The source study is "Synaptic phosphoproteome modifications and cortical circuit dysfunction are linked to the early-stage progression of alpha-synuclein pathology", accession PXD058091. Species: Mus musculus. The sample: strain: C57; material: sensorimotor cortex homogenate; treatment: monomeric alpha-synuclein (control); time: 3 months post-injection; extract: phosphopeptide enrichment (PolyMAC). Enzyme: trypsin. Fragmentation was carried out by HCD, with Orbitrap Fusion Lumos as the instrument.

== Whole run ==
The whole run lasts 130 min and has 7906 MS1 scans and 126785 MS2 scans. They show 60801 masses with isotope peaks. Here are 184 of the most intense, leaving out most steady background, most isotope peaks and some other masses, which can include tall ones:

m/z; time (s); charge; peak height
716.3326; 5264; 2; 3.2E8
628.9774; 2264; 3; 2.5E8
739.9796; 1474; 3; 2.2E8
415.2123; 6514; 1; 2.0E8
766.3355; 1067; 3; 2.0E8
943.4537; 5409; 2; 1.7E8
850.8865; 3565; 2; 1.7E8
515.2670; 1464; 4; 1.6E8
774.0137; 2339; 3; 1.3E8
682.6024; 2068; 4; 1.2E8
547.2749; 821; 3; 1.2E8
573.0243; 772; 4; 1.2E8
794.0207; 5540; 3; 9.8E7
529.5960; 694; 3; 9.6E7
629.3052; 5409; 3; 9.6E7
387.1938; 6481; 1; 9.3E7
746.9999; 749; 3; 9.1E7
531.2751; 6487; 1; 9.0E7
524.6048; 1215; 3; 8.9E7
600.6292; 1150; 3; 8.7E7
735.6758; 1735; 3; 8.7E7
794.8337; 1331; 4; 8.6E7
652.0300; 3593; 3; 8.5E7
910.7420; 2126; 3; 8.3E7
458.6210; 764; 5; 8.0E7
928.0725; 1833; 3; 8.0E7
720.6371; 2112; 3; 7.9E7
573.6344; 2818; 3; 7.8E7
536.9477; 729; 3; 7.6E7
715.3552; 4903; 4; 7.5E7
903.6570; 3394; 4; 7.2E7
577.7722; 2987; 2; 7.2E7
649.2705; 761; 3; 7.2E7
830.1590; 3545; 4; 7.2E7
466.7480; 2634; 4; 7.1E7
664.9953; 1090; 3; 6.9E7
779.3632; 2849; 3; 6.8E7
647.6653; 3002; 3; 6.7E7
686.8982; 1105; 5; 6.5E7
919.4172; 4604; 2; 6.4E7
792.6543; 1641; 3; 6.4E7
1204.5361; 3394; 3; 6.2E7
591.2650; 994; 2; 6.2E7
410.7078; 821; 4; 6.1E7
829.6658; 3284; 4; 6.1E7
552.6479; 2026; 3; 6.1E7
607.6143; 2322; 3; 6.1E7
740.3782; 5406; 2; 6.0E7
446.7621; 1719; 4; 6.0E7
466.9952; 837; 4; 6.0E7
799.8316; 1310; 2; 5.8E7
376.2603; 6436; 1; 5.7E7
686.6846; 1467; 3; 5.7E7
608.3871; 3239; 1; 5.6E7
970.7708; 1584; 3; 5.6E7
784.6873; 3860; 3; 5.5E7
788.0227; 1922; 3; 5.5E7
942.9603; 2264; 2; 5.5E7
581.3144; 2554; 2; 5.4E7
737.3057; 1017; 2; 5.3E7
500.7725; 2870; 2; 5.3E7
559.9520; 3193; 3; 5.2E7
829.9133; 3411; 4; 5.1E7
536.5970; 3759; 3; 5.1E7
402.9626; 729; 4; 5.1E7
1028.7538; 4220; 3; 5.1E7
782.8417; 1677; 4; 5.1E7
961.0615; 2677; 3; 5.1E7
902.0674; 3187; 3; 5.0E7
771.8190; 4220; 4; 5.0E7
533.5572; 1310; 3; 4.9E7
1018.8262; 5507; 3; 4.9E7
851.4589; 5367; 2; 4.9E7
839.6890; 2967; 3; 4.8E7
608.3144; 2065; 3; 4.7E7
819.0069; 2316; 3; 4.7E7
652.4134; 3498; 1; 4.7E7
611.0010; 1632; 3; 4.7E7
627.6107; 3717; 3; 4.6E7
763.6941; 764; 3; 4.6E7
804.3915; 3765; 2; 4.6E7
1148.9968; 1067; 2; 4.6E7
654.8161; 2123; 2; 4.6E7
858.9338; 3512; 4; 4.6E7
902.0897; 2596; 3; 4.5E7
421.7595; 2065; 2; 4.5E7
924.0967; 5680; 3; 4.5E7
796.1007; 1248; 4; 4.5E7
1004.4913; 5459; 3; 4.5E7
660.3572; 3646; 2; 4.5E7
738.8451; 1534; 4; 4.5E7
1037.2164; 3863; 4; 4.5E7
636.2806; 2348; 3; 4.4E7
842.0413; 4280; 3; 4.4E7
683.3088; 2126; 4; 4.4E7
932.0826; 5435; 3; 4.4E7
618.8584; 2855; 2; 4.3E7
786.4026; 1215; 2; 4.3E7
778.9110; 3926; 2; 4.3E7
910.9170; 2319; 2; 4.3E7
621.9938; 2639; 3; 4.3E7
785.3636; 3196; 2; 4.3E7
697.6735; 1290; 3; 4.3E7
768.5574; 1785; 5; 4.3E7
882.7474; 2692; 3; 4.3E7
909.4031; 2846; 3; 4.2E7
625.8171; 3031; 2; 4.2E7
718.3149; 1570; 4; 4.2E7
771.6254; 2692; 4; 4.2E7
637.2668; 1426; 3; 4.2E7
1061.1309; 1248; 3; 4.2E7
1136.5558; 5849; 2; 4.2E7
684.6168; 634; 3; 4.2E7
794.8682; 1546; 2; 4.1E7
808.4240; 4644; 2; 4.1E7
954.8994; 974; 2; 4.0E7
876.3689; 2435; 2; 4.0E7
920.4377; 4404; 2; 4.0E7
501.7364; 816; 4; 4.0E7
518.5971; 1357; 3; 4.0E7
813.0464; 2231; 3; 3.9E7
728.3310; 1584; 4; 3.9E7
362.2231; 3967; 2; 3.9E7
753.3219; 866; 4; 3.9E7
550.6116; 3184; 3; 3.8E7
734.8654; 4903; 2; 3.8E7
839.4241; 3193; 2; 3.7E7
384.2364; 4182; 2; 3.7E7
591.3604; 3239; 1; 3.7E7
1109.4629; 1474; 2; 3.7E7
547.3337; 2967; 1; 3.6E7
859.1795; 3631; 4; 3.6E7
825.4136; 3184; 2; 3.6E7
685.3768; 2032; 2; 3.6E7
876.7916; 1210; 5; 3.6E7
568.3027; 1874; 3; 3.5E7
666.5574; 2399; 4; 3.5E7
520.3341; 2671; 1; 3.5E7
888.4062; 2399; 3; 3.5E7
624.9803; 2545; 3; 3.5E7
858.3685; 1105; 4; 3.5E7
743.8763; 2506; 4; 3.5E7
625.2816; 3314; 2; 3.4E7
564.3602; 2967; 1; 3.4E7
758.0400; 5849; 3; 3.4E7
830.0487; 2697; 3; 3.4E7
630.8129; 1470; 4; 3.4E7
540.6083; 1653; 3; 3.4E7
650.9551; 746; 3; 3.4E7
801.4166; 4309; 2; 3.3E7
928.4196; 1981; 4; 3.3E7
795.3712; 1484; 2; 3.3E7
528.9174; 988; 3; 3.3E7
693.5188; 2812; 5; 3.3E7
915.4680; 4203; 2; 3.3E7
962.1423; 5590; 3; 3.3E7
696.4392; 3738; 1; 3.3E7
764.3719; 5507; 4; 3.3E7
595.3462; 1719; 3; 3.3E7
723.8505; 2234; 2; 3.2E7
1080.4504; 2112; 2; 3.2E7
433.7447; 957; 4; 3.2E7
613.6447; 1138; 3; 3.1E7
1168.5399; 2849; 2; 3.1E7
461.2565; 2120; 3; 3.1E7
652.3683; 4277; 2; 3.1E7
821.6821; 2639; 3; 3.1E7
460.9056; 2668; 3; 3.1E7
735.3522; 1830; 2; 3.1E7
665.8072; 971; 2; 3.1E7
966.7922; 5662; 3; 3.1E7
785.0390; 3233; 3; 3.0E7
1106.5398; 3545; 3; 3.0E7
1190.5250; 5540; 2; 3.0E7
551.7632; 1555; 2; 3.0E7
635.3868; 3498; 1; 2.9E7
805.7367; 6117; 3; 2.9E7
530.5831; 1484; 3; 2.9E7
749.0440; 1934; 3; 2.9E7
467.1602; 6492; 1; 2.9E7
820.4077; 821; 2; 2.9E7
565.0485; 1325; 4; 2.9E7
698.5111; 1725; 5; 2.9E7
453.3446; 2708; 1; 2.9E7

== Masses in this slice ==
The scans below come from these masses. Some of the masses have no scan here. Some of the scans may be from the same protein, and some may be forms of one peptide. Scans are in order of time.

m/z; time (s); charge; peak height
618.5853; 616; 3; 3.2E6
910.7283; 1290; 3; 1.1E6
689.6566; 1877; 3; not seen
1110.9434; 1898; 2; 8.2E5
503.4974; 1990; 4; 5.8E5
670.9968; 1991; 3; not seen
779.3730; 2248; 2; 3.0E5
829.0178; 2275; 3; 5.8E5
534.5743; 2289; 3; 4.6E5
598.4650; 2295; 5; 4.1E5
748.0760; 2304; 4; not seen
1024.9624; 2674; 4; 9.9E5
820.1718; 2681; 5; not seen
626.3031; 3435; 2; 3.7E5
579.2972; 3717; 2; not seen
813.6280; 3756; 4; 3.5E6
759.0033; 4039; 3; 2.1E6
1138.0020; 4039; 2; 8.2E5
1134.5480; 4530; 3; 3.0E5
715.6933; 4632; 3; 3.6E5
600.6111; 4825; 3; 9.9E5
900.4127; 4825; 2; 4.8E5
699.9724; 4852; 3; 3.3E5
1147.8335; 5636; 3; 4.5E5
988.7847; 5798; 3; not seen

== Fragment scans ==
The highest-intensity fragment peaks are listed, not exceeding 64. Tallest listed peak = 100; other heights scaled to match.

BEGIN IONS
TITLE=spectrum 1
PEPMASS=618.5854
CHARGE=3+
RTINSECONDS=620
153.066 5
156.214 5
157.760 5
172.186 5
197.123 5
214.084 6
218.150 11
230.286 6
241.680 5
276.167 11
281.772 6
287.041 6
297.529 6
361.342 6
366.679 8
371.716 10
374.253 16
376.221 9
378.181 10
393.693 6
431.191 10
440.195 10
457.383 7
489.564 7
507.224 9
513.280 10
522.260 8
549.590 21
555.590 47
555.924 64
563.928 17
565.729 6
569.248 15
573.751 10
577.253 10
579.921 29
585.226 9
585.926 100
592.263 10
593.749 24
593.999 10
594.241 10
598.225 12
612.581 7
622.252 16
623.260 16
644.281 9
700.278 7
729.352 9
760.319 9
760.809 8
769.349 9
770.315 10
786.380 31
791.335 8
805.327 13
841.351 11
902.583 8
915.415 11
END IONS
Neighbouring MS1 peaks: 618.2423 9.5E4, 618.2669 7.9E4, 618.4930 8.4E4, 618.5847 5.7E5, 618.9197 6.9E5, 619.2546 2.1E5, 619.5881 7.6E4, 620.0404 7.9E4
Peptide candidates: {"[-17.0265]-QC[+57.0215]S[+79.9663]KEDKEGTDHSAAK": 0.99}
From: Metabotropic glycine receptor (Gpr158, Q8C419)
Assignments: 218.150 y2, 376.221 y4, 393.693 y8 2+, 513.280 y5, 522.260 y10 2+, 585.926 prec-H3PO4 3+, 598.225 b5-H3PO4, 612.581 prec-H2O 3+, 622.252 b11-H3PO4 2+, 729.352 y7, 769.349 y8-NH3, 786.380 y8, 805.327 b15-H3PO4 2+, 841.351 b7-H3PO4, 915.415 y9

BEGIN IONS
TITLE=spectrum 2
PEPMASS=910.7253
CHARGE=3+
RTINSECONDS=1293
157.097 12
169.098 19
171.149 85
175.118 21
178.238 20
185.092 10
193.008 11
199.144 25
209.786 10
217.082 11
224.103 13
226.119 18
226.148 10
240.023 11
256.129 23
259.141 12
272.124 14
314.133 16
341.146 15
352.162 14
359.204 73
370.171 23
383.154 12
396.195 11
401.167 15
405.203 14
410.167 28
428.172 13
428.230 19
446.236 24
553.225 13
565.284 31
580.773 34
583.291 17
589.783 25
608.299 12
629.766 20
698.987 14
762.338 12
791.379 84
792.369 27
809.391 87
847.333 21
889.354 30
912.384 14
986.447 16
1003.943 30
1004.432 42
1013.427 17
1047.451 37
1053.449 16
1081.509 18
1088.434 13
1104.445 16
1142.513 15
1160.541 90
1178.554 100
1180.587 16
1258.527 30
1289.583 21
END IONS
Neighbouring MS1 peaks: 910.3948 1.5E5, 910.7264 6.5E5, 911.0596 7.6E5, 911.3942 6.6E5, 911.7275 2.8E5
Peptide candidates: {"VVN[+0.9840]GPASPSES[+79.9663]TSEEPGSQPEHSPSR": 0.55, "VVNGPASPSESTSEEPGSQPEHS[+79.9663]PSR selected as M+1": 0.25}
From: Kinase non-catalytic C-lobe domain-containing protein 1 (Kndc1, Q0KK55), if the peptide is right
Assignments (top candidate): 157.097 internal SP-CO, 169.098 internal PA, 171.149 a2, 175.118 y1, 185.092 internal SP, 199.144 b2, 217.082 internal SE, 226.119 internal QP, 256.129 internal PAS, 272.124 internal VN[+0.9840]G, 314.133 internal PSE, 341.146 internal N[+0.9840]GPA, 359.204 y3, 370.171 internal PGSQ, 396.195 y7-H2O 2+, 401.167 internal SPSE, 405.203 y7 2+, 428.230 y4-H2O, 446.236 y4, 565.284 y5-H2O, 580.773 y11-H2O 2+, 583.291 y5, 589.783 y11 2+, 608.299 b7-H2O, 762.338 y14 2+, 791.379 y7-H2O, 792.369 y7-NH3, 809.391 y7, 1003.943 y19-H3PO4 2+, 1047.451 y20-H3PO4 2+, 1081.509 y10, 1088.434 b11-H2O, 1160.541 y11-H2O, 1178.554 y11, 1289.583 y12-H2O

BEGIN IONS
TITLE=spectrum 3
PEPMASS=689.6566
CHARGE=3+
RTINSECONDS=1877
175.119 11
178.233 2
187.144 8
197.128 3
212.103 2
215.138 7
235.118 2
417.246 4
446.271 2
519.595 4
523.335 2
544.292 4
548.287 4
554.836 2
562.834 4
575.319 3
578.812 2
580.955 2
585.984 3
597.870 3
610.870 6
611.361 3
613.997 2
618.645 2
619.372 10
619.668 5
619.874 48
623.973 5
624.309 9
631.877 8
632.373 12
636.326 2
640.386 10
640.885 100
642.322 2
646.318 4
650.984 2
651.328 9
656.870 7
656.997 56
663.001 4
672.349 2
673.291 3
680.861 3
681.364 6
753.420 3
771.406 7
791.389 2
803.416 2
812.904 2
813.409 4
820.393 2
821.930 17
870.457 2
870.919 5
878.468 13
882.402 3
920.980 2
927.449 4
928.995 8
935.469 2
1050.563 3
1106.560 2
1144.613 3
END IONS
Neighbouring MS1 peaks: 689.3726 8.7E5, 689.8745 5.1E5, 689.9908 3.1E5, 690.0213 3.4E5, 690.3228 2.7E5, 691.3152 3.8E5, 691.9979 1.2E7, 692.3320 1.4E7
Peptide candidates: {"VPTDREDS[+79.9663]QRIDELSAR": 0.95}
From: Semaphorin-4D (Sema4d, O09126)
Assignments: 175.119 y1, 197.128 b2, 446.271 y4, 544.292 y9 2+, 575.319 y5, 578.812 y10-H3PO4 2+, 636.326 y11-H3PO4 2+, 656.997 prec-H3PO4 3+, 803.416 y7, 882.402 b8-H3PO4, 935.469 y16-H3PO4 2+

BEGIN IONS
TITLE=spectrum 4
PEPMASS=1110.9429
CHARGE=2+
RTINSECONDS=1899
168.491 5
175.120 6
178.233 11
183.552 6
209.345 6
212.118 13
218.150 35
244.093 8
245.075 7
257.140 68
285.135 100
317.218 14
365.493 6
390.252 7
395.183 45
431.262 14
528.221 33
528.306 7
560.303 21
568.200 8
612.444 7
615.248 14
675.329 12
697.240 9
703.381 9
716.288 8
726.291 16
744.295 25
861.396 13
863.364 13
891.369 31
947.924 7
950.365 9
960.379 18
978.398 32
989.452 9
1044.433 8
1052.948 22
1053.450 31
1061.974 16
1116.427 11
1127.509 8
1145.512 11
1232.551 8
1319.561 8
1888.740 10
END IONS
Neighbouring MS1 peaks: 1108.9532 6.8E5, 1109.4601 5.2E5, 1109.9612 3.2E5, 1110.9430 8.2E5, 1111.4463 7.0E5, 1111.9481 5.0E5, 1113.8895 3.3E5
Peptide candidates: {"HFQDSEFSS[+79.9663]SQGEDENVAK": 0.50, "HFQDSEFSSS[+79.9663]QGEDENVAK": 0.45}
From: Soluble lamin-associated protein of 75 kDa (Fam169a, Q5XG69)
Assignments (top candidate): 218.150 y2, 244.093 internal QD, 245.075 internal ED, 257.140 a2, 285.135 b2, 317.218 y3, 395.183 b3-H2O, 431.262 y4, 528.221 b4, 560.303 y5, 615.248 b5, 675.329 y6, 726.291 b6-H2O, 744.295 b6, 861.396 y8, 863.364 a7, 891.369 b7, 960.379 b8-H2O, 978.398 b8, 989.452 y9, 1145.512 y11-H3PO4

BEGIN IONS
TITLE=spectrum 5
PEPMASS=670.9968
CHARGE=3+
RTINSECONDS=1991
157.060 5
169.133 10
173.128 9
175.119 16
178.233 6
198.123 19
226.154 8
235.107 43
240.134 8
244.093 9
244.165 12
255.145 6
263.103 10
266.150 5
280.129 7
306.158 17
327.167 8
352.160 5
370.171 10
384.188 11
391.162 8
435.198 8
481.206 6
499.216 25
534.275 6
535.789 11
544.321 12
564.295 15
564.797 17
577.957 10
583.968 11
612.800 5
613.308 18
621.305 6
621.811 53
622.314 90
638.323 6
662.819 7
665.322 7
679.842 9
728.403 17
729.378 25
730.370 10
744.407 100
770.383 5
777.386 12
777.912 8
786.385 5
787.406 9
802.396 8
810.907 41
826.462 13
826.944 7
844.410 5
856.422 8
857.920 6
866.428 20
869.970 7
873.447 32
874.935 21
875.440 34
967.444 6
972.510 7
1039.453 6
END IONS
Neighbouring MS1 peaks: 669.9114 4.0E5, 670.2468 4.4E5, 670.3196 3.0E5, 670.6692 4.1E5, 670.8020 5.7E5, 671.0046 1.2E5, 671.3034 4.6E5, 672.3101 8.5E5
Peptide candidates: {"DFQYVDRDGKDQGVNVR": 0.99}
From: Epsin-1 (Epn1, Q80VP1)
Assignments: 175.119 y1, 235.107 a2, 263.103 b2, 391.162 b3, 544.321 y5, 665.322 prec-NH3 3+, 679.842 y12 2+, 729.378 y13 2+, 770.383 y7-NH3, 787.406 y7, 802.396 y14-NH3 2+, 810.907 y14 2+, 866.428 y15-NH3 2+, 874.935 y15 2+, 875.440 y15 2+ iso1, 1039.453 b8

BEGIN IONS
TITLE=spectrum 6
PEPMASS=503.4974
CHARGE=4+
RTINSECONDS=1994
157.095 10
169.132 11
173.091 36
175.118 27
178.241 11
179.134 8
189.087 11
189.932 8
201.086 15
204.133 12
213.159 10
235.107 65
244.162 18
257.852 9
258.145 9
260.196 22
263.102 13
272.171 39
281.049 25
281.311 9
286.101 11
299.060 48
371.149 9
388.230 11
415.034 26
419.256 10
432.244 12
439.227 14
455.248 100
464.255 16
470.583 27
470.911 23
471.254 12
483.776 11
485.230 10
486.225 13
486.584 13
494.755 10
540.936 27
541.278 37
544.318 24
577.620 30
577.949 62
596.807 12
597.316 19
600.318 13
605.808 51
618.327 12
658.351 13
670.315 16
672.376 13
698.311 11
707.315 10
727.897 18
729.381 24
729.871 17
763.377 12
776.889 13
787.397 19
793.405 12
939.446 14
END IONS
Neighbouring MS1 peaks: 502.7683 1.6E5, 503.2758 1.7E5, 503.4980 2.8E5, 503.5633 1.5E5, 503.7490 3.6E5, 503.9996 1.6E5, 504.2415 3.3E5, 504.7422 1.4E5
The same neutral mass as scan 5, at another charge and at about the same time. Recurring here: that scan's b2, y1, y5, y7 and y13 2+.
Peptide candidates: {"DFQYVDRDGKDQGVNVR": 0.99}
From: Epsin-1 (Epn1, Q80VP1)
Assignments: 175.118 y1, 235.107 a2, 263.102 b2, 388.230 y3, 486.584 y13 3+, 540.936 y14 3+, 544.318 y5, 672.376 y6, 729.381 y13 2+, 787.397 y7

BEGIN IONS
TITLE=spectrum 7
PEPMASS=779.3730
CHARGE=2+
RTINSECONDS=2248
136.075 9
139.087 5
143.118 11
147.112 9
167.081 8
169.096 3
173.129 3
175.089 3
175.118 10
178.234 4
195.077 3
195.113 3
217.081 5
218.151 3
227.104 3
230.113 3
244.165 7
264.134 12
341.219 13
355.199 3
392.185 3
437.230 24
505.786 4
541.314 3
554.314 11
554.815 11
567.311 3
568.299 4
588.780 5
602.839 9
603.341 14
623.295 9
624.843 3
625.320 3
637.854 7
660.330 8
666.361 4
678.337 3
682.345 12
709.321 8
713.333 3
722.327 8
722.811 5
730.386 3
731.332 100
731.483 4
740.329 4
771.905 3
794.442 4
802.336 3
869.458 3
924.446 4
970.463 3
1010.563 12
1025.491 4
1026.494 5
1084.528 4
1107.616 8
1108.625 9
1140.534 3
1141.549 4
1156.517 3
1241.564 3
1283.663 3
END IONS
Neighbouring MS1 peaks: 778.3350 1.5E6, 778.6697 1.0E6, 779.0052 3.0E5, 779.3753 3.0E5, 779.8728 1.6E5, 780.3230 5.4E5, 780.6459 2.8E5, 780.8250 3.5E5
Peptide candidates: {"DAS[+79.9663]PPPAFKPEPPK": 0.99}
From: Tight junction protein 2 (Tjp2, Q9Z0U1)
Assignments: 147.112 y1, 244.165 y2, 341.219 y3, 505.786 y9 2+, 554.314 y10 2+, 554.815 y10 2+ iso1, 567.311 y5, 602.839 y11 2+, 730.386 prec-H3PO4 2+, 1010.563 y9, 1107.616 y10, 1108.625 y10 iso1

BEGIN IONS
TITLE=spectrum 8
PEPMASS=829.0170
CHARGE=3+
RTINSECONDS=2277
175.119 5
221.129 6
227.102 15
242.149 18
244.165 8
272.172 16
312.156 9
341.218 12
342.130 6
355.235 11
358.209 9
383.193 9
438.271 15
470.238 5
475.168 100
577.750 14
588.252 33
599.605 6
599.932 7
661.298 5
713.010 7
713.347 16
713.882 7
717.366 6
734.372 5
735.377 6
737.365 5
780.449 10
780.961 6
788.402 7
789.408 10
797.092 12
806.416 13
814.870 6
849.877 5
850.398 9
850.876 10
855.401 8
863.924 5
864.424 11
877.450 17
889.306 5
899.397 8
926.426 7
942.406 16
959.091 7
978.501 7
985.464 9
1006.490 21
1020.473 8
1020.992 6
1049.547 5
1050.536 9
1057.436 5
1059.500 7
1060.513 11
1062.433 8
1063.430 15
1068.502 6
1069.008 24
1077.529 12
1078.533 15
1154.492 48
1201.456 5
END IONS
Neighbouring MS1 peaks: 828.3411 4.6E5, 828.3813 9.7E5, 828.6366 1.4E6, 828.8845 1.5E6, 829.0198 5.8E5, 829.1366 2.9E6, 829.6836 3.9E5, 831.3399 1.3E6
Peptide candidates: {"KY[+79.9663]SNSDNVETIPN[+0.9840]SGHMEEPR": 0.65}
From: Metabotropic glycine receptor (Gpr158, Q8C419), if the peptide is right
Assignments: 175.119 y1, 272.172 y2, 577.750 y10 2+, 661.298 y5, 889.306 b7, 942.406 y8, 1057.436 y9, 1154.492 y10

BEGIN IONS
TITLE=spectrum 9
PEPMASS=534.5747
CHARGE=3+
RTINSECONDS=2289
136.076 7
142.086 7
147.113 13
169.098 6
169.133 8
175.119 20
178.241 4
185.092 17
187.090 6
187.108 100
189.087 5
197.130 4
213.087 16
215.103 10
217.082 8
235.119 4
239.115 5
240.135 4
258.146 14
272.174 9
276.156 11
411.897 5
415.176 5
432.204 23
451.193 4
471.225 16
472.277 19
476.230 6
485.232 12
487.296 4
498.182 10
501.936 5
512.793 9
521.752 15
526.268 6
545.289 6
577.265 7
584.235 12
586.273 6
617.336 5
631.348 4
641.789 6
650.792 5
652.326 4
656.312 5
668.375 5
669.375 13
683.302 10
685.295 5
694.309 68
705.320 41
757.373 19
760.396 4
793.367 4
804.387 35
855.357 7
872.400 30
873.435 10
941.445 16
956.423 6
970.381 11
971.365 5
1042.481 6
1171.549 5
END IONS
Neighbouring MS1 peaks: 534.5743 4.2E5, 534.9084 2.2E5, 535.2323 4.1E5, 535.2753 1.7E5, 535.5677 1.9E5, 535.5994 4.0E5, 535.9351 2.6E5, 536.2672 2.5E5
Peptide candidates: {"DVSEETHVC[+57.0215]LPC[+57.0215]R": 0.99}
From: Metabotropic glycine receptor (Gpr158, Q8C419)
Assignments: 175.119 y1, 187.108 a2, 189.087 internal SE-CO, 215.103 b2, 217.082 internal SE, 239.115 internal TH, 415.176 y3-NH3, 432.204 y3, 471.225 y7 2+, 521.752 y8 2+, 545.289 y4, 577.265 y9-H2O 2+, 586.273 y9 2+, 641.789 y10-H2O 2+, 650.792 y10 2+, 685.295 y11-H2O 2+, 694.309 y11 2+, 705.320 y5, 804.387 y6, 941.445 y7, 1042.481 y8, 1171.549 y9

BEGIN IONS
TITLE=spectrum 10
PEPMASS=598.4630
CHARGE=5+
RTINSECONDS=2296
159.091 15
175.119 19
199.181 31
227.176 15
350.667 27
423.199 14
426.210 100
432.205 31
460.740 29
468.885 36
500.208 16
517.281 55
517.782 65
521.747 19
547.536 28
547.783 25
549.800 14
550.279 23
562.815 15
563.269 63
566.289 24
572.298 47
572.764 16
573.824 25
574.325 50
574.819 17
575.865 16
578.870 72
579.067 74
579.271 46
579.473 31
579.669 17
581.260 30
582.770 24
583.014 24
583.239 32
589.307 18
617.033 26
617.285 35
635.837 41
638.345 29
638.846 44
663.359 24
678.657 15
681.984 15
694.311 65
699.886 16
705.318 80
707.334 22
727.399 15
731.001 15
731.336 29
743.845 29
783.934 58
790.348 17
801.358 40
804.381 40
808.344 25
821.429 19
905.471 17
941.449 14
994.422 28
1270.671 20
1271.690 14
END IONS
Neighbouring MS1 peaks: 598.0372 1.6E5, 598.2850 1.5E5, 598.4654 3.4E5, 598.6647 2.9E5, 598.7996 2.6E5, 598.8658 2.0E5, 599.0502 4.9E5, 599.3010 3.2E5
Compared with scan 9, this peptide measures about 1386.58 Da heavier. Shared peaks include that scan's y1, y3, y5, y6, y7 and y8 2+.
Peptide candidates: {"RGPDHHFS[+79.9663]GSTKDVSEETHVC[+57.0215]LPC[+57.0215]R": 0.55, "RGPDHHFSGS[+79.9663]TKDVSEETHVC[+57.0215]LPC[+57.0215]R": 0.30, "RGPDHHFSGST[+79.9663]KDVSEETHVC[+57.0215]LPC[+57.0215]R": 0.10}
From: Metabotropic glycine receptor (Gpr158, Q8C419)
Assignments (top candidate): 175.119 y1, 350.667 b6 2+, 426.210 b4, 432.205 y3, 521.747 y8 2+, 563.269 b5, 578.870 prec-H3PO4 5+, 579.067 prec-H3PO4 5+ iso1, 579.271 prec-H3PO4 5+ iso2, 579.473 prec-H3PO4 5+ iso3, 581.260 b11-H3PO4 2+, 694.311 b12 2+, 705.318 y5, 743.845 y12 2+, 801.358 b14 2+, 804.381 y6, 941.449 y7

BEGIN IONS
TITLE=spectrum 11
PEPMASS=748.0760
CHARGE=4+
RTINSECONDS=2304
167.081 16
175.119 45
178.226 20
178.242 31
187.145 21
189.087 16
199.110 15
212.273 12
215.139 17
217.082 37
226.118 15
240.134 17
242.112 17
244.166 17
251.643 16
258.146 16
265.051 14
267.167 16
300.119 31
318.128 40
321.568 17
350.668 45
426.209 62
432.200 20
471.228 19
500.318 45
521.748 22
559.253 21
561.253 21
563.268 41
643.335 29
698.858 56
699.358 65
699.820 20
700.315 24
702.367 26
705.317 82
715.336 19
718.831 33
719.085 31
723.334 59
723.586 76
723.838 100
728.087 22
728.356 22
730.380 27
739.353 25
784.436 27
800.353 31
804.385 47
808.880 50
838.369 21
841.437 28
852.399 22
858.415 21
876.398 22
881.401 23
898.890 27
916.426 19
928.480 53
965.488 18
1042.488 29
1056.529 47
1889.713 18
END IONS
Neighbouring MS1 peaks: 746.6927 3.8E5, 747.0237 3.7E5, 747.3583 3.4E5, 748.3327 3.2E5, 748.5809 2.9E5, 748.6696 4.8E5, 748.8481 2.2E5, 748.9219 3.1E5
Peptide candidates: {"RGPDHHFSGS[+79.9663]TKDVSEETHVC[+57.0215]LPC[+57.0215]R selected as M+1": 0.25, "RGPDHHFS[+79.9663]GSTKDVSEETHVC[+57.0215]LPC[+57.0215]R selected as M+1": 0.25, "RGPDHHFSGSTKDVS[+79.9663]EETHVC[+57.0215]LPC[+57.0215]R selected as M+1": 0.25, "RGPDHHFSGST[+79.9663]KDVSEETHVC[+57.0215]LPC[+57.0215]R selected as M+1": 0.15}
From: Metabotropic glycine receptor (Gpr158, Q8C419)
Assignments (top candidate): 175.119 y1, 318.128 y2-NH3, 350.668 b6 2+, 426.209 b4, 432.200 y3, 471.228 y7 2+, 521.748 y8 2+, 563.268 b5, 700.315 b6, 705.317 y5, 723.334 prec-H3PO4 4+, 723.586 prec-H3PO4 4+ iso1, 723.838 prec-H3PO4 4+ iso2, 804.385 y6, 916.426 b8-H2O, 1042.488 y8

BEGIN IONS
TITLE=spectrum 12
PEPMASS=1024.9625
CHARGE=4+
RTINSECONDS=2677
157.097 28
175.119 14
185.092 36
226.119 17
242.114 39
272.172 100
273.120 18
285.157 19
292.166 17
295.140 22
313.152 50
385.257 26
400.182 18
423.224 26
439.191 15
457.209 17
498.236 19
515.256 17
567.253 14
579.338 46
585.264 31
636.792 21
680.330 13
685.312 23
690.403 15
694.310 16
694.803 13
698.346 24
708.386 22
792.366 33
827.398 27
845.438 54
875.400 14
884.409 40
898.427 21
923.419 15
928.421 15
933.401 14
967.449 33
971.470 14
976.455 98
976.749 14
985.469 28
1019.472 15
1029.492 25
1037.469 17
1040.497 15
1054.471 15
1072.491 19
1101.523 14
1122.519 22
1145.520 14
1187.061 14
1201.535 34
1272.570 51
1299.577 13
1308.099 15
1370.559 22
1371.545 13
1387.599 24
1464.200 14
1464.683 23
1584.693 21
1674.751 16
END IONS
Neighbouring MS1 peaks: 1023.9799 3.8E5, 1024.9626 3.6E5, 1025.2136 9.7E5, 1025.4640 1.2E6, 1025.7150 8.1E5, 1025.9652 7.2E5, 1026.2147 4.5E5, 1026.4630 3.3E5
Peptide candidates: {"SPGASGQLEASSPSQGSVEYKPSPSPVDAGDS[+79.9663]DHEGHIPR": 0.99}
From: Kinase non-catalytic C-lobe domain-containing protein 1 (Kndc1, Q0KK55)
Assignments: 157.097 a2, 175.119 y1, 185.092 b2, 226.119 internal PGA, 242.114 b3, 272.172 y2, 273.120 internal SGQ, 285.157 a4, 292.166 internal YK, 295.140 b4-H2O, 313.152 b4, 385.257 y3, 400.182 b5, 423.224 y7 2+, 439.191 b6-H2O, 457.209 b6, 498.236 internal PGASGQ, 515.256 y9-H3PO4 2+, 567.253 b7-H2O, 579.338 y5, 585.264 b7, 636.792 y12-H3PO4 2+, 680.330 b8-H2O, 694.310 y13-H3PO4 2+, 698.346 b8, 708.386 y6, 792.366 y15-H3PO4 2+, 827.398 b9, 845.438 y7, 884.409 y17-H3PO4 2+, 898.427 b10, 933.401 y17 2+, 967.449 b11-H2O, 976.455 y19-H3PO4 2+, 976.749 y27 3+, 985.469 b11, 1029.492 y9-H3PO4, 1040.497 y20-H3PO4 2+, 1054.471 b12-H2O, 1072.491 b12, 1201.535 y11-H3PO4, 1272.570 y12-H3PO4, 1308.099 y25-H3PO4 2+, 1370.559 y12, 1387.599 y13-H3PO4, 1464.200 y28-H3PO4 2+

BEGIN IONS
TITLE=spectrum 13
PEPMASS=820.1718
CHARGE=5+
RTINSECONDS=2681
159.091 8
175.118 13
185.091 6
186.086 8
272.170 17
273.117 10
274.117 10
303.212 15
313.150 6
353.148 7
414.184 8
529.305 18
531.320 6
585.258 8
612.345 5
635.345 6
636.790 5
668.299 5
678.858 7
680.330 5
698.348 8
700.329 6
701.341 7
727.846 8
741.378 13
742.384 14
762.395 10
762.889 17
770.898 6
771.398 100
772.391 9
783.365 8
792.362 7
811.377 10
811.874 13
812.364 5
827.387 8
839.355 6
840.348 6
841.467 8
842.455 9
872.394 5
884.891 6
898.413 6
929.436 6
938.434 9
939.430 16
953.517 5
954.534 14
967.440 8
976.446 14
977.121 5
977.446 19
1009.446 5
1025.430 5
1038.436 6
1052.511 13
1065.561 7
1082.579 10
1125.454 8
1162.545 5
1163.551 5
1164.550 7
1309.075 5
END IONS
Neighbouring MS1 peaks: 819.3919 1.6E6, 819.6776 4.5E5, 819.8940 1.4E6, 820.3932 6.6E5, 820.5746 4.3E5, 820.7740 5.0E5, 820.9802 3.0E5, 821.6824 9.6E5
The same neutral mass as scan 12, at another charge and at about the same time. The peaks in common include scan 12's b2, b4, b7, b8, b9, b10, y1 and y2.
Peptide candidates: {"SPGASGQLEASSPSQGSVEYKPSPSPVDAGDS[+79.9663]DHEGHIPR": 0.80}
From: Kinase non-catalytic C-lobe domain-containing protein 1 (Kndc1, Q0KK55), if the peptide is right
Assignments: 175.118 y1, 185.091 b2, 272.170 y2, 313.150 b4, 585.258 b7, 636.790 y12-H3PO4 2+, 680.330 b8-H2O, 698.348 b8, 792.362 y15-H3PO4 2+, 827.387 b9, 898.413 b10, 967.440 b11-H2O, 976.446 y19-H3PO4 2+, 1025.430 y19 2+

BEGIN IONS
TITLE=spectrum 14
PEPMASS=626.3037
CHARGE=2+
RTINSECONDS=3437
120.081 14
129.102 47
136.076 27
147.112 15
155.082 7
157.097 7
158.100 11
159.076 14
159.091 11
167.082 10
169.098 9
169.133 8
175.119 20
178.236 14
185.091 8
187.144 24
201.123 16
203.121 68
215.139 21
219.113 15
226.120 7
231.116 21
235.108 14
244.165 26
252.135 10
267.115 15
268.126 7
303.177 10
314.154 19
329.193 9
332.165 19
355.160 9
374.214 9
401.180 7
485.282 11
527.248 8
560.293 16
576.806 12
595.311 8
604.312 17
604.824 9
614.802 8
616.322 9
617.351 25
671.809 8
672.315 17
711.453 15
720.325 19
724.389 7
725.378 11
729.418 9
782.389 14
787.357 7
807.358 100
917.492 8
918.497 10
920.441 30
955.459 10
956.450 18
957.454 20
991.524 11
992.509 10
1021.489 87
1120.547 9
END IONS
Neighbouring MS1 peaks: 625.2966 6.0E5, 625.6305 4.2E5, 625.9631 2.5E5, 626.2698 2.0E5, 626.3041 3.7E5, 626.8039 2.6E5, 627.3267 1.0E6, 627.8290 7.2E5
Peptide candidates: {"MVTISC[+57.0215]WAGAR": 0.99}
From: Intercellular adhesion molecule 5 (Icam5, Q60625)
Assignments: 159.091 Imm-W, 175.119 y1, 187.144 internal TI-CO, 201.123 internal VT, 203.121 a2, 215.139 internal TI, 231.116 b2, 303.177 y3, 314.154 b3-H2O, 332.165 b3, 374.214 y4, 560.293 y5, 720.325 y6, 807.358 y7, 920.441 y8, 1021.489 y9, 1120.547 y10

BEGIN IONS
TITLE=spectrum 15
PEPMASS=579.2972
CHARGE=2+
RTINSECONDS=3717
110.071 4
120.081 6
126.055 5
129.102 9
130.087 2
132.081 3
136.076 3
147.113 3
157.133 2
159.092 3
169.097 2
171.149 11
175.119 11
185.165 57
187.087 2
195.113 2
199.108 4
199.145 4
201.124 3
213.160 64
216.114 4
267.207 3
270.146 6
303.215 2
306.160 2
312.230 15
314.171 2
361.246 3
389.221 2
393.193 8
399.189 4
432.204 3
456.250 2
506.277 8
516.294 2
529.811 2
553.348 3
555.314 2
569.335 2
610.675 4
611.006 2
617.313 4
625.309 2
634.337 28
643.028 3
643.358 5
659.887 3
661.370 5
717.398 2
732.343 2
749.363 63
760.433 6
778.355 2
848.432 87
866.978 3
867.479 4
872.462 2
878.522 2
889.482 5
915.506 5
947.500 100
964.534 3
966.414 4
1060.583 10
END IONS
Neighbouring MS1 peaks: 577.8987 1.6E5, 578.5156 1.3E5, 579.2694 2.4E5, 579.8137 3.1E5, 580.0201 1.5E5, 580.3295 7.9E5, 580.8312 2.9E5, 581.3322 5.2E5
Peptide candidates: unknown

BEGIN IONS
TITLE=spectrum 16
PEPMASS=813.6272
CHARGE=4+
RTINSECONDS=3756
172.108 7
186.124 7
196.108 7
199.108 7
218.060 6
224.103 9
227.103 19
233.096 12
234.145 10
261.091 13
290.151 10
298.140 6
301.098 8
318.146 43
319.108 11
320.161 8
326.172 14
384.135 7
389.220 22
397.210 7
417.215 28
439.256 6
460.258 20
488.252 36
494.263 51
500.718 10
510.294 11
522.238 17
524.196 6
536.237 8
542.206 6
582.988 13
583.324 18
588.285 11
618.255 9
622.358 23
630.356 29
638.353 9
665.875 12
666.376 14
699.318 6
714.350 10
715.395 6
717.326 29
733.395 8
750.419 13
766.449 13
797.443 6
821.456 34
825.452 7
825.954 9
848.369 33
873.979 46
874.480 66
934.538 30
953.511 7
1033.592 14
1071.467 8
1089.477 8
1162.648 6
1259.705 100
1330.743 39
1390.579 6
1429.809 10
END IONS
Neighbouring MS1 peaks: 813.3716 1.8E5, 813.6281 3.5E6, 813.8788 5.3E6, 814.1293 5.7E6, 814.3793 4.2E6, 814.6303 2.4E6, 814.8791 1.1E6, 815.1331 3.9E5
Peptide candidates: {"MEGKGDVMSTAC[+57.0215]GT[+79.9663]PGYVAPEVLAQKPYSK": 0.35, "MEGKGDVMS[+79.9663]TAC[+57.0215]GTPGYVAPEVLAQKPYSK": 0.35, "MEGKGDVMST[+79.9663]AC[+57.0215]GTPGYVAPEVLAQKPYSK": 0.30}
From: calcium/calmodulin-dependent protein kinase (Camk1d, Q3UH04)
Assignments (top candidate): 186.124 internal GK, 199.108 y3 2+, 218.060 internal C[+57.0215]G, 227.103 internal PE, 233.096 a2, 234.145 y2, 261.091 b2, 298.140 internal APE, 318.146 internal PGY, 320.161 internal GYV, 326.172 internal PEV, 389.220 internal KPY, 397.210 y3, 417.215 internal PGYV, 439.256 internal PEVL, 488.252 internal PGYVA, 494.263 y4, 510.294 internal PEVLA, 582.988 y16 3+, 583.324 y16 3+ iso1, 618.255 b6, 622.358 y5, 630.356 y11 2+, 638.353 internal PEVLAQ, 665.875 y12 2+, 666.376 y12 2+ iso1, 699.318 b7-H2O, 717.326 b7, 733.395 y6-NH3, 750.419 y6, 821.456 y7, 825.452 y15 2+, 825.954 y15 2+ iso1, 848.369 b8, 873.979 y16 2+, 874.480 y16 2+ iso1, 934.538 y8, 1089.477 b11-H2O, 1162.648 y10, 1259.705 y11, 1330.743 y12, 1429.809 y13

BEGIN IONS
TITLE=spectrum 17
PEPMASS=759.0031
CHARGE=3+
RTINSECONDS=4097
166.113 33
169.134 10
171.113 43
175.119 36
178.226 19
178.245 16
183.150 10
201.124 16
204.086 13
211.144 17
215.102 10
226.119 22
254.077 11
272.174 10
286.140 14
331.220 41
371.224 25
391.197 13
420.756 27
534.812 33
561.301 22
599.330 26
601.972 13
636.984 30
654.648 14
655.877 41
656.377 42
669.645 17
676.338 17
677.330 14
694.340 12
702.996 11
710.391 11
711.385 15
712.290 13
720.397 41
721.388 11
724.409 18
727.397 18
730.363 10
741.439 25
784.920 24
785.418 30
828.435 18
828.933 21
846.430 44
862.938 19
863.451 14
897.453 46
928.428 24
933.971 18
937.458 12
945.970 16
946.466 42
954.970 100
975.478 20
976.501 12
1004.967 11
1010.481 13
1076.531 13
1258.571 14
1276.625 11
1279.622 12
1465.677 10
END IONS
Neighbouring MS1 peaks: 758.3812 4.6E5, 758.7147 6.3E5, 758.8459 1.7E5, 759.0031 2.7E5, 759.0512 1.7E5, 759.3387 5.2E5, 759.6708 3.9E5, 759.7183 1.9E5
Peptide candidates: {"AVDS[+79.9663]S[+79.9663]SEEIEVEVPVVDRR": 0.90, "AVDS[+79.9663]SS[+79.9663]EEIEVEVPVVDRR": 0.05}
From: Soluble lamin-associated protein of 75 kDa (Fam169a, Q5XG69)
Assignments (top candidate): 166.113 y2 2+, 171.113 b2, 175.119 y1, 286.140 b3, 331.220 y2, 371.224 y6 2+, 420.756 y7 2+, 534.812 y9 2+, 599.330 y10 2+, 655.877 y11 2+, 656.377 y11 2+ iso1, 711.385 y12-H2O 2+, 720.397 y12 2+, 724.409 y6-NH3, 741.439 y6, 784.920 y13 2+, 785.418 y13 2+ iso1, 828.435 y14 2+, 828.933 y14 2+ iso1, 862.938 y15-H3PO4 2+

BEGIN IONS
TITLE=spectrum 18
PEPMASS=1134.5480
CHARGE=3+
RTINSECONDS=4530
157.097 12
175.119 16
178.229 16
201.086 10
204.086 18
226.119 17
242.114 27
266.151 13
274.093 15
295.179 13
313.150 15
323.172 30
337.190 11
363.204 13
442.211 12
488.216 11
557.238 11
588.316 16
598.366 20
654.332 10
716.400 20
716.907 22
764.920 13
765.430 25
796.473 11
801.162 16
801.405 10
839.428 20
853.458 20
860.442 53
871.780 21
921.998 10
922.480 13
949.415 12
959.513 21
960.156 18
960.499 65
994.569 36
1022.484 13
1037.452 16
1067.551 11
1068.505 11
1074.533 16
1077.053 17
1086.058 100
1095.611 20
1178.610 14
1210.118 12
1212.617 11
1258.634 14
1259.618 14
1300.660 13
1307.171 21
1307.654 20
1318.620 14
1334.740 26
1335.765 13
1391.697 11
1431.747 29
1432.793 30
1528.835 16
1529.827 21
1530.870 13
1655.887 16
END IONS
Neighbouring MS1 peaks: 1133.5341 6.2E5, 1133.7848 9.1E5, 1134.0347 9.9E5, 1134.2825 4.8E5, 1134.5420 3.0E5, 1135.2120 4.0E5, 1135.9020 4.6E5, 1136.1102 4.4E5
Peptide candidates: {"SPGAFDMSGVGGSLAESVGS[+79.9663]PPPAATPTPTPPTRK": 0.55, "SPGAFDMSGVGGSLAES[+79.9663]VGSPPPAATPTPTPPTRK": 0.15, "SPGAFDMSGVGGS[+79.9663]LAESVGSPPPAATPTPTPPTRK": 0.15}
From: Epsin-1 (Epn1, Q80VP1)
Assignments (top candidate): 157.097 a2, 226.119 internal PGA, 242.114 b3, 266.151 internal PPA, 313.150 b4, 363.204 internal PPPA, 442.211 b5-H2O, 488.216 internal PGAFD, 557.238 b6-H2O, 598.366 y5, 716.400 y14 2+, 716.907 y14 2+ iso1, 764.920 y15 2+, 796.473 y7, 839.428 y16-H2O 2+, 949.415 b10, 994.569 y9, 1095.611 y10, 1334.740 y13, 1528.835 y15, 1529.827 y15 iso1

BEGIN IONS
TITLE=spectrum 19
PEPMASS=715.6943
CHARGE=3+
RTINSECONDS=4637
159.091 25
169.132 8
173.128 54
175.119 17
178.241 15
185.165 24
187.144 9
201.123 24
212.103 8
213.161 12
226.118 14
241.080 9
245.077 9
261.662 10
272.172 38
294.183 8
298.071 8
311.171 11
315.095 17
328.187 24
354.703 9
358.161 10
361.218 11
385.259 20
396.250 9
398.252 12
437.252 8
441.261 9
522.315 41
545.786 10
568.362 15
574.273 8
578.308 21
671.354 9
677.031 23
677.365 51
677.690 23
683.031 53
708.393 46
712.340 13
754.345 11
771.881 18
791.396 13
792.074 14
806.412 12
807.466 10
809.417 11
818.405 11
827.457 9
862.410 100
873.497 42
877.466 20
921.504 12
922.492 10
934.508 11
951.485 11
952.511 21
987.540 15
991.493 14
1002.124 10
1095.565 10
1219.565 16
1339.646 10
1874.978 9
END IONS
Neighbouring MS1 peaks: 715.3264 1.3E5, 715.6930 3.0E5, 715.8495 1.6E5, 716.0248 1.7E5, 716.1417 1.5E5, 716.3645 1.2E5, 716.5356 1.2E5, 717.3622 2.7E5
Peptide candidates: {"RLQLGS[+79.9663]SLDSSNVWHLPR": 0.55, "RLQLGSS[+79.9663]LDSSNVWHLPR": 0.40}
From: calcium/calmodulin-dependent protein kinase (Camk1d, Q3UH04)
Assignments (top candidate): 159.091 Imm-W, 175.119 y1, 261.662 y4 2+, 272.172 y2, 354.703 y5 2+, 385.259 y3, 398.252 b3, 522.315 y4, 568.362 b5, 683.031 prec-H3PO4 3+, 708.393 y5, 807.466 y6, 921.504 y7, 952.511 b9-H3PO4, 1095.565 y9

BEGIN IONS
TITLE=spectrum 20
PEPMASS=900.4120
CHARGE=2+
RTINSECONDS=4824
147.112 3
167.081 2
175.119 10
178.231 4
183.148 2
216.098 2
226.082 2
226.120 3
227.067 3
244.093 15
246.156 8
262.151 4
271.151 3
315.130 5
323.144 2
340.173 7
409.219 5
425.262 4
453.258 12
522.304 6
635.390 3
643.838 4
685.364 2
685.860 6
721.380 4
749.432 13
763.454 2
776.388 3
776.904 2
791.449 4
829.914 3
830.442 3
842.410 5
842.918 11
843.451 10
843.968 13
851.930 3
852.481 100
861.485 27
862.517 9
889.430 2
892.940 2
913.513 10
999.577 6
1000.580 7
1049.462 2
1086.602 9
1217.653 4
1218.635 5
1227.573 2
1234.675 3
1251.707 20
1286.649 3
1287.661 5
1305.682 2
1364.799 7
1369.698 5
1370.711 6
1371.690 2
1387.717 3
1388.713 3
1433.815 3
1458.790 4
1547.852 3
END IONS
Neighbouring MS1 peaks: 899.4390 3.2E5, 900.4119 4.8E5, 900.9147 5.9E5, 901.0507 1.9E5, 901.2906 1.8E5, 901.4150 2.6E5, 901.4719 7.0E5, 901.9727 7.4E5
Peptide candidates: {"DQATS[+79.9663]MSHINLLFSR": 0.95}
From: Family with sequence similarity 171, member A1 (Fam171a1, A2ATK9)
Assignments: 175.119 y1, 216.098 a2, 226.082 b2-H2O, 227.067 b2-NH3, 244.093 b2, 262.151 y2, 315.130 b3, 409.219 y3, 522.304 y4, 635.390 y5, 643.838 y11-H3PO4 2+, 749.432 y6, 862.517 y7, 999.577 y8, 1000.580 y8 iso1, 1086.602 y9, 1217.653 y10, 1286.649 y11-H3PO4, 1387.717 y12-H3PO4, 1388.713 y12-H3PO4 iso1

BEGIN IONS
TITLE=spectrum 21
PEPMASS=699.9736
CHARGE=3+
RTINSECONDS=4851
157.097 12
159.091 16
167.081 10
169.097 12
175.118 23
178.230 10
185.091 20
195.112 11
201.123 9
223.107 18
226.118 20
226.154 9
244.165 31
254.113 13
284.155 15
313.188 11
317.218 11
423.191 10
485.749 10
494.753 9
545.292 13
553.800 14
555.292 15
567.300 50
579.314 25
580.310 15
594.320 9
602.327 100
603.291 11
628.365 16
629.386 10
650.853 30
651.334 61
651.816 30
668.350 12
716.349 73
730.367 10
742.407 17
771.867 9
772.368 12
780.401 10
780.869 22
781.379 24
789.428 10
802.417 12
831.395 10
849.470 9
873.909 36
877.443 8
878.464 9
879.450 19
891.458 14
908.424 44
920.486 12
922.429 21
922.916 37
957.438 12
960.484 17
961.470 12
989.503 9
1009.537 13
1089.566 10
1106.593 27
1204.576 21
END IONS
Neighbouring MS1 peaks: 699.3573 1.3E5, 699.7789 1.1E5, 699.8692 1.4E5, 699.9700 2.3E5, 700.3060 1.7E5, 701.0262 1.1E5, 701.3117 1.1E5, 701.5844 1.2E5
Peptide candidates: {"SPS[+79.9663]WEPFRDWYPAHSR": 0.80, "S[+79.9663]PSWEPFRDWYPAHSR": 0.05}
From: Heat shock protein beta-1 (Hspb1, P14602)
Assignments (top candidate): 157.097 a2, 159.091 Imm-W, 167.081 b2-H2O, 175.118 y1, 185.091 b2, 254.113 b3-H3PO4, 284.155 y5 2+, 567.300 y5, 716.349 y11 2+, 730.367 y6, 771.867 y12-H2O 2+, 772.368 y12-NH3 2+, 780.869 y12 2+, 873.909 y13 2+, 908.424 y14-H3PO4 2+

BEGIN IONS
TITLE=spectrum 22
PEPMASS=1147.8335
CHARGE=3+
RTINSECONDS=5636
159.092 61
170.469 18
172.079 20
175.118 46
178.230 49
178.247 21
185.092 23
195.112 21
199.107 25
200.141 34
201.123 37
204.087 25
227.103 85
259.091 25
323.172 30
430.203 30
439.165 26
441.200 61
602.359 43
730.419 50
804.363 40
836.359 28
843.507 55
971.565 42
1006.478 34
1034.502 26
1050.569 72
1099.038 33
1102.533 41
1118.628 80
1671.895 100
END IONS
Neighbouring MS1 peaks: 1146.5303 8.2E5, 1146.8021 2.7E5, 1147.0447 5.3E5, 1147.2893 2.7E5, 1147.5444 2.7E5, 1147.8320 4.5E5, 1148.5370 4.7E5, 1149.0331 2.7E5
Peptide candidates: {"KAS[+79.9663]DDGGDS[+79.9663]PEHDADIPEVDLFQLQVNTLR": 0.90}
From: Histone deacetylase complex subunit SAP30L (Sap30l, Q5SQF8)
Assignments: 175.118 y1, 200.141 b2, 441.200 internal PEVD, 602.359 y5, 730.419 y6, 843.507 y7, 971.565 y8, 1118.628 y9, 1671.895 y14

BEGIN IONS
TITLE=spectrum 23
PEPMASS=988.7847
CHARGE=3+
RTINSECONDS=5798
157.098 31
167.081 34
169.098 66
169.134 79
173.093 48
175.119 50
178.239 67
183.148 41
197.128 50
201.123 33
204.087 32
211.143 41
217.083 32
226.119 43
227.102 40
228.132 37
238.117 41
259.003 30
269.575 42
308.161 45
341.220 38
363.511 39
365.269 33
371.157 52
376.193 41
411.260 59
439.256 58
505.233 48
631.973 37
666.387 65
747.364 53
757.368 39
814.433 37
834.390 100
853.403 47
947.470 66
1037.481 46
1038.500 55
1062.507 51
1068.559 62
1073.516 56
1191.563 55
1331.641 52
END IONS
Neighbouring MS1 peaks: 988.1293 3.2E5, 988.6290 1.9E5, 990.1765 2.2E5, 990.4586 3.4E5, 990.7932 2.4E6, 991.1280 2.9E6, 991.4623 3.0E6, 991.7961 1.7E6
Peptide candidates: {"[-17.0265]-QTLINIPALNDSDS[+79.9663]EVEDISEIESNR": 0.50, "[-17.0265]-QTLINIPALNDS[+79.9663]DSEVEDISEIESNR": 0.40}
From: Tight junction protein 2 (Tjp2, Q9Z0U1)
Assignments (top candidate): 175.119 y1, 308.161 b3-H2O, 341.220 internal LIN, 376.193 y3, 411.260 a4, 439.256 b4, 505.233 y4, 666.387 b6, 747.364 y6, 834.390 y7, 947.470 y8, 1062.507 y9, 1191.563 y10

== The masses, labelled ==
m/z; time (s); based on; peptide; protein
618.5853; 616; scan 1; [-17.0265]-QC[+57.0215]S[+79.9663]KEDKEGTDHSAAK; Gpr158
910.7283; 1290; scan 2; VVN[+0.9840]GPASPSES[+79.9663]TSEEPGSQPEHSPSR (uncertain); Kndc1, if the peptide is right
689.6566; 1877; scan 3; VPTDREDS[+79.9663]QRIDELSAR; Sema4d
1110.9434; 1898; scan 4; HFQDSEFSS[+79.9663]SQGEDENVAK (site uncertain); Fam169a
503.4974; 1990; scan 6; DFQYVDRDGKDQGVNVR; Epn1
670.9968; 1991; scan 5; DFQYVDRDGKDQGVNVR; Epn1
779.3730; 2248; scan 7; DAS[+79.9663]PPPAFKPEPPK; Tjp2
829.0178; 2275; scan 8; KY[+79.9663]SNSDNVETIPN[+0.9840]SGHMEEPR (uncertain); Gpr158, if the peptide is right
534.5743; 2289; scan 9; DVSEETHVC[+57.0215]LPC[+57.0215]R; Gpr158
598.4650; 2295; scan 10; RGPDHHFS[+79.9663]GSTKDVSEETHVC[+57.0215]LPC[+57.0215]R (site uncertain); Gpr158
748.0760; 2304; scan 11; RGPDHHFSGS[+79.9663]TKDVSEETHVC[+57.0215]LPC[+57.0215]R selected as M+1 (site uncertain); Gpr158
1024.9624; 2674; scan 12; SPGASGQLEASSPSQGSVEYKPSPSPVDAGDS[+79.9663]DHEGHIPR; Kndc1
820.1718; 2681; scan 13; SPGASGQLEASSPSQGSVEYKPSPSPVDAGDS[+79.9663]DHEGHIPR (uncertain); Kndc1, if the peptide is right
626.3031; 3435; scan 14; MVTISC[+57.0215]WAGAR; Icam5
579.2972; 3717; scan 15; unlabelled; -
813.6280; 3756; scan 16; MEGKGDVMSTAC[+57.0215]GT[+79.9663]PGYVAPEVLAQKPYSK (site uncertain); Camk1d
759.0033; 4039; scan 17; AVDS[+79.9663]S[+79.9663]SEEIEVEVPVVDRR (site uncertain); Fam169a
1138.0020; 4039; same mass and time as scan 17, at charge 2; AVDS[+79.9663]S[+79.9663]SEEIEVEVPVVDRR (site uncertain); Fam169a
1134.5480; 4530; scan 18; SPGAFDMSGVGGSLAESVGS[+79.9663]PPPAATPTPTPPTRK (site uncertain); Epn1
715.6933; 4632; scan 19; RLQLGS[+79.9663]SLDSSNVWHLPR (site uncertain); Camk1d
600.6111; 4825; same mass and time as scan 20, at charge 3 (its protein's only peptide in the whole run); DQATS[+79.9663]MSHINLLFSR; Fam171a1 (rests on one peptide)
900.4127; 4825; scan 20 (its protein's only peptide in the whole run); DQATS[+79.9663]MSHINLLFSR; Fam171a1 (rests on one peptide)
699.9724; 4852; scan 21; SPS[+79.9663]WEPFRDWYPAHSR (site uncertain); Hspb1
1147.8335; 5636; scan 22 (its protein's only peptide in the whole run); KAS[+79.9663]DDGGDS[+79.9663]PEHDADIPEVDLFQLQVNTLR; Sap30l (rests on one peptide)
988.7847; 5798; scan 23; [-17.0265]-QTLINIPALNDSDS[+79.9663]EVEDISEIESNR (site uncertain); Tjp2

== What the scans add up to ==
- Scans 1, 9, 10 and 11: 3 peptides of Metabotropic glycine receptor (Gpr158, Q8C419). These scans cover residues 372-396 and 768-783 of its 1200 residues. Scan 8 may belong here too.
- Scans 4 and 17: 2 peptides of Soluble lamin-associated protein of 75 kDa (Fam169a, Q5XG69). These scans cover residues 339-357 and 627-645 of its 665 residues.
- Scans 5, 6 and 18: 2 peptides of Epsin-1 (Epn1, Q80VP1). These scans cover residues 108-124 and 434-468 of its 575 residues.
- Scans 7 and 23: 2 peptides of Tight junction protein 2 (Tjp2, Q9Z0U1). These scans cover residues 367-392 and 966-979 of its 1167 residues.
- Scans 16 and 19: 2 peptides of calcium/calmodulin-dependent protein kinase (Camk1d, Q3UH04). These scans cover residues 171-200 and 321-338 of its 362 residues.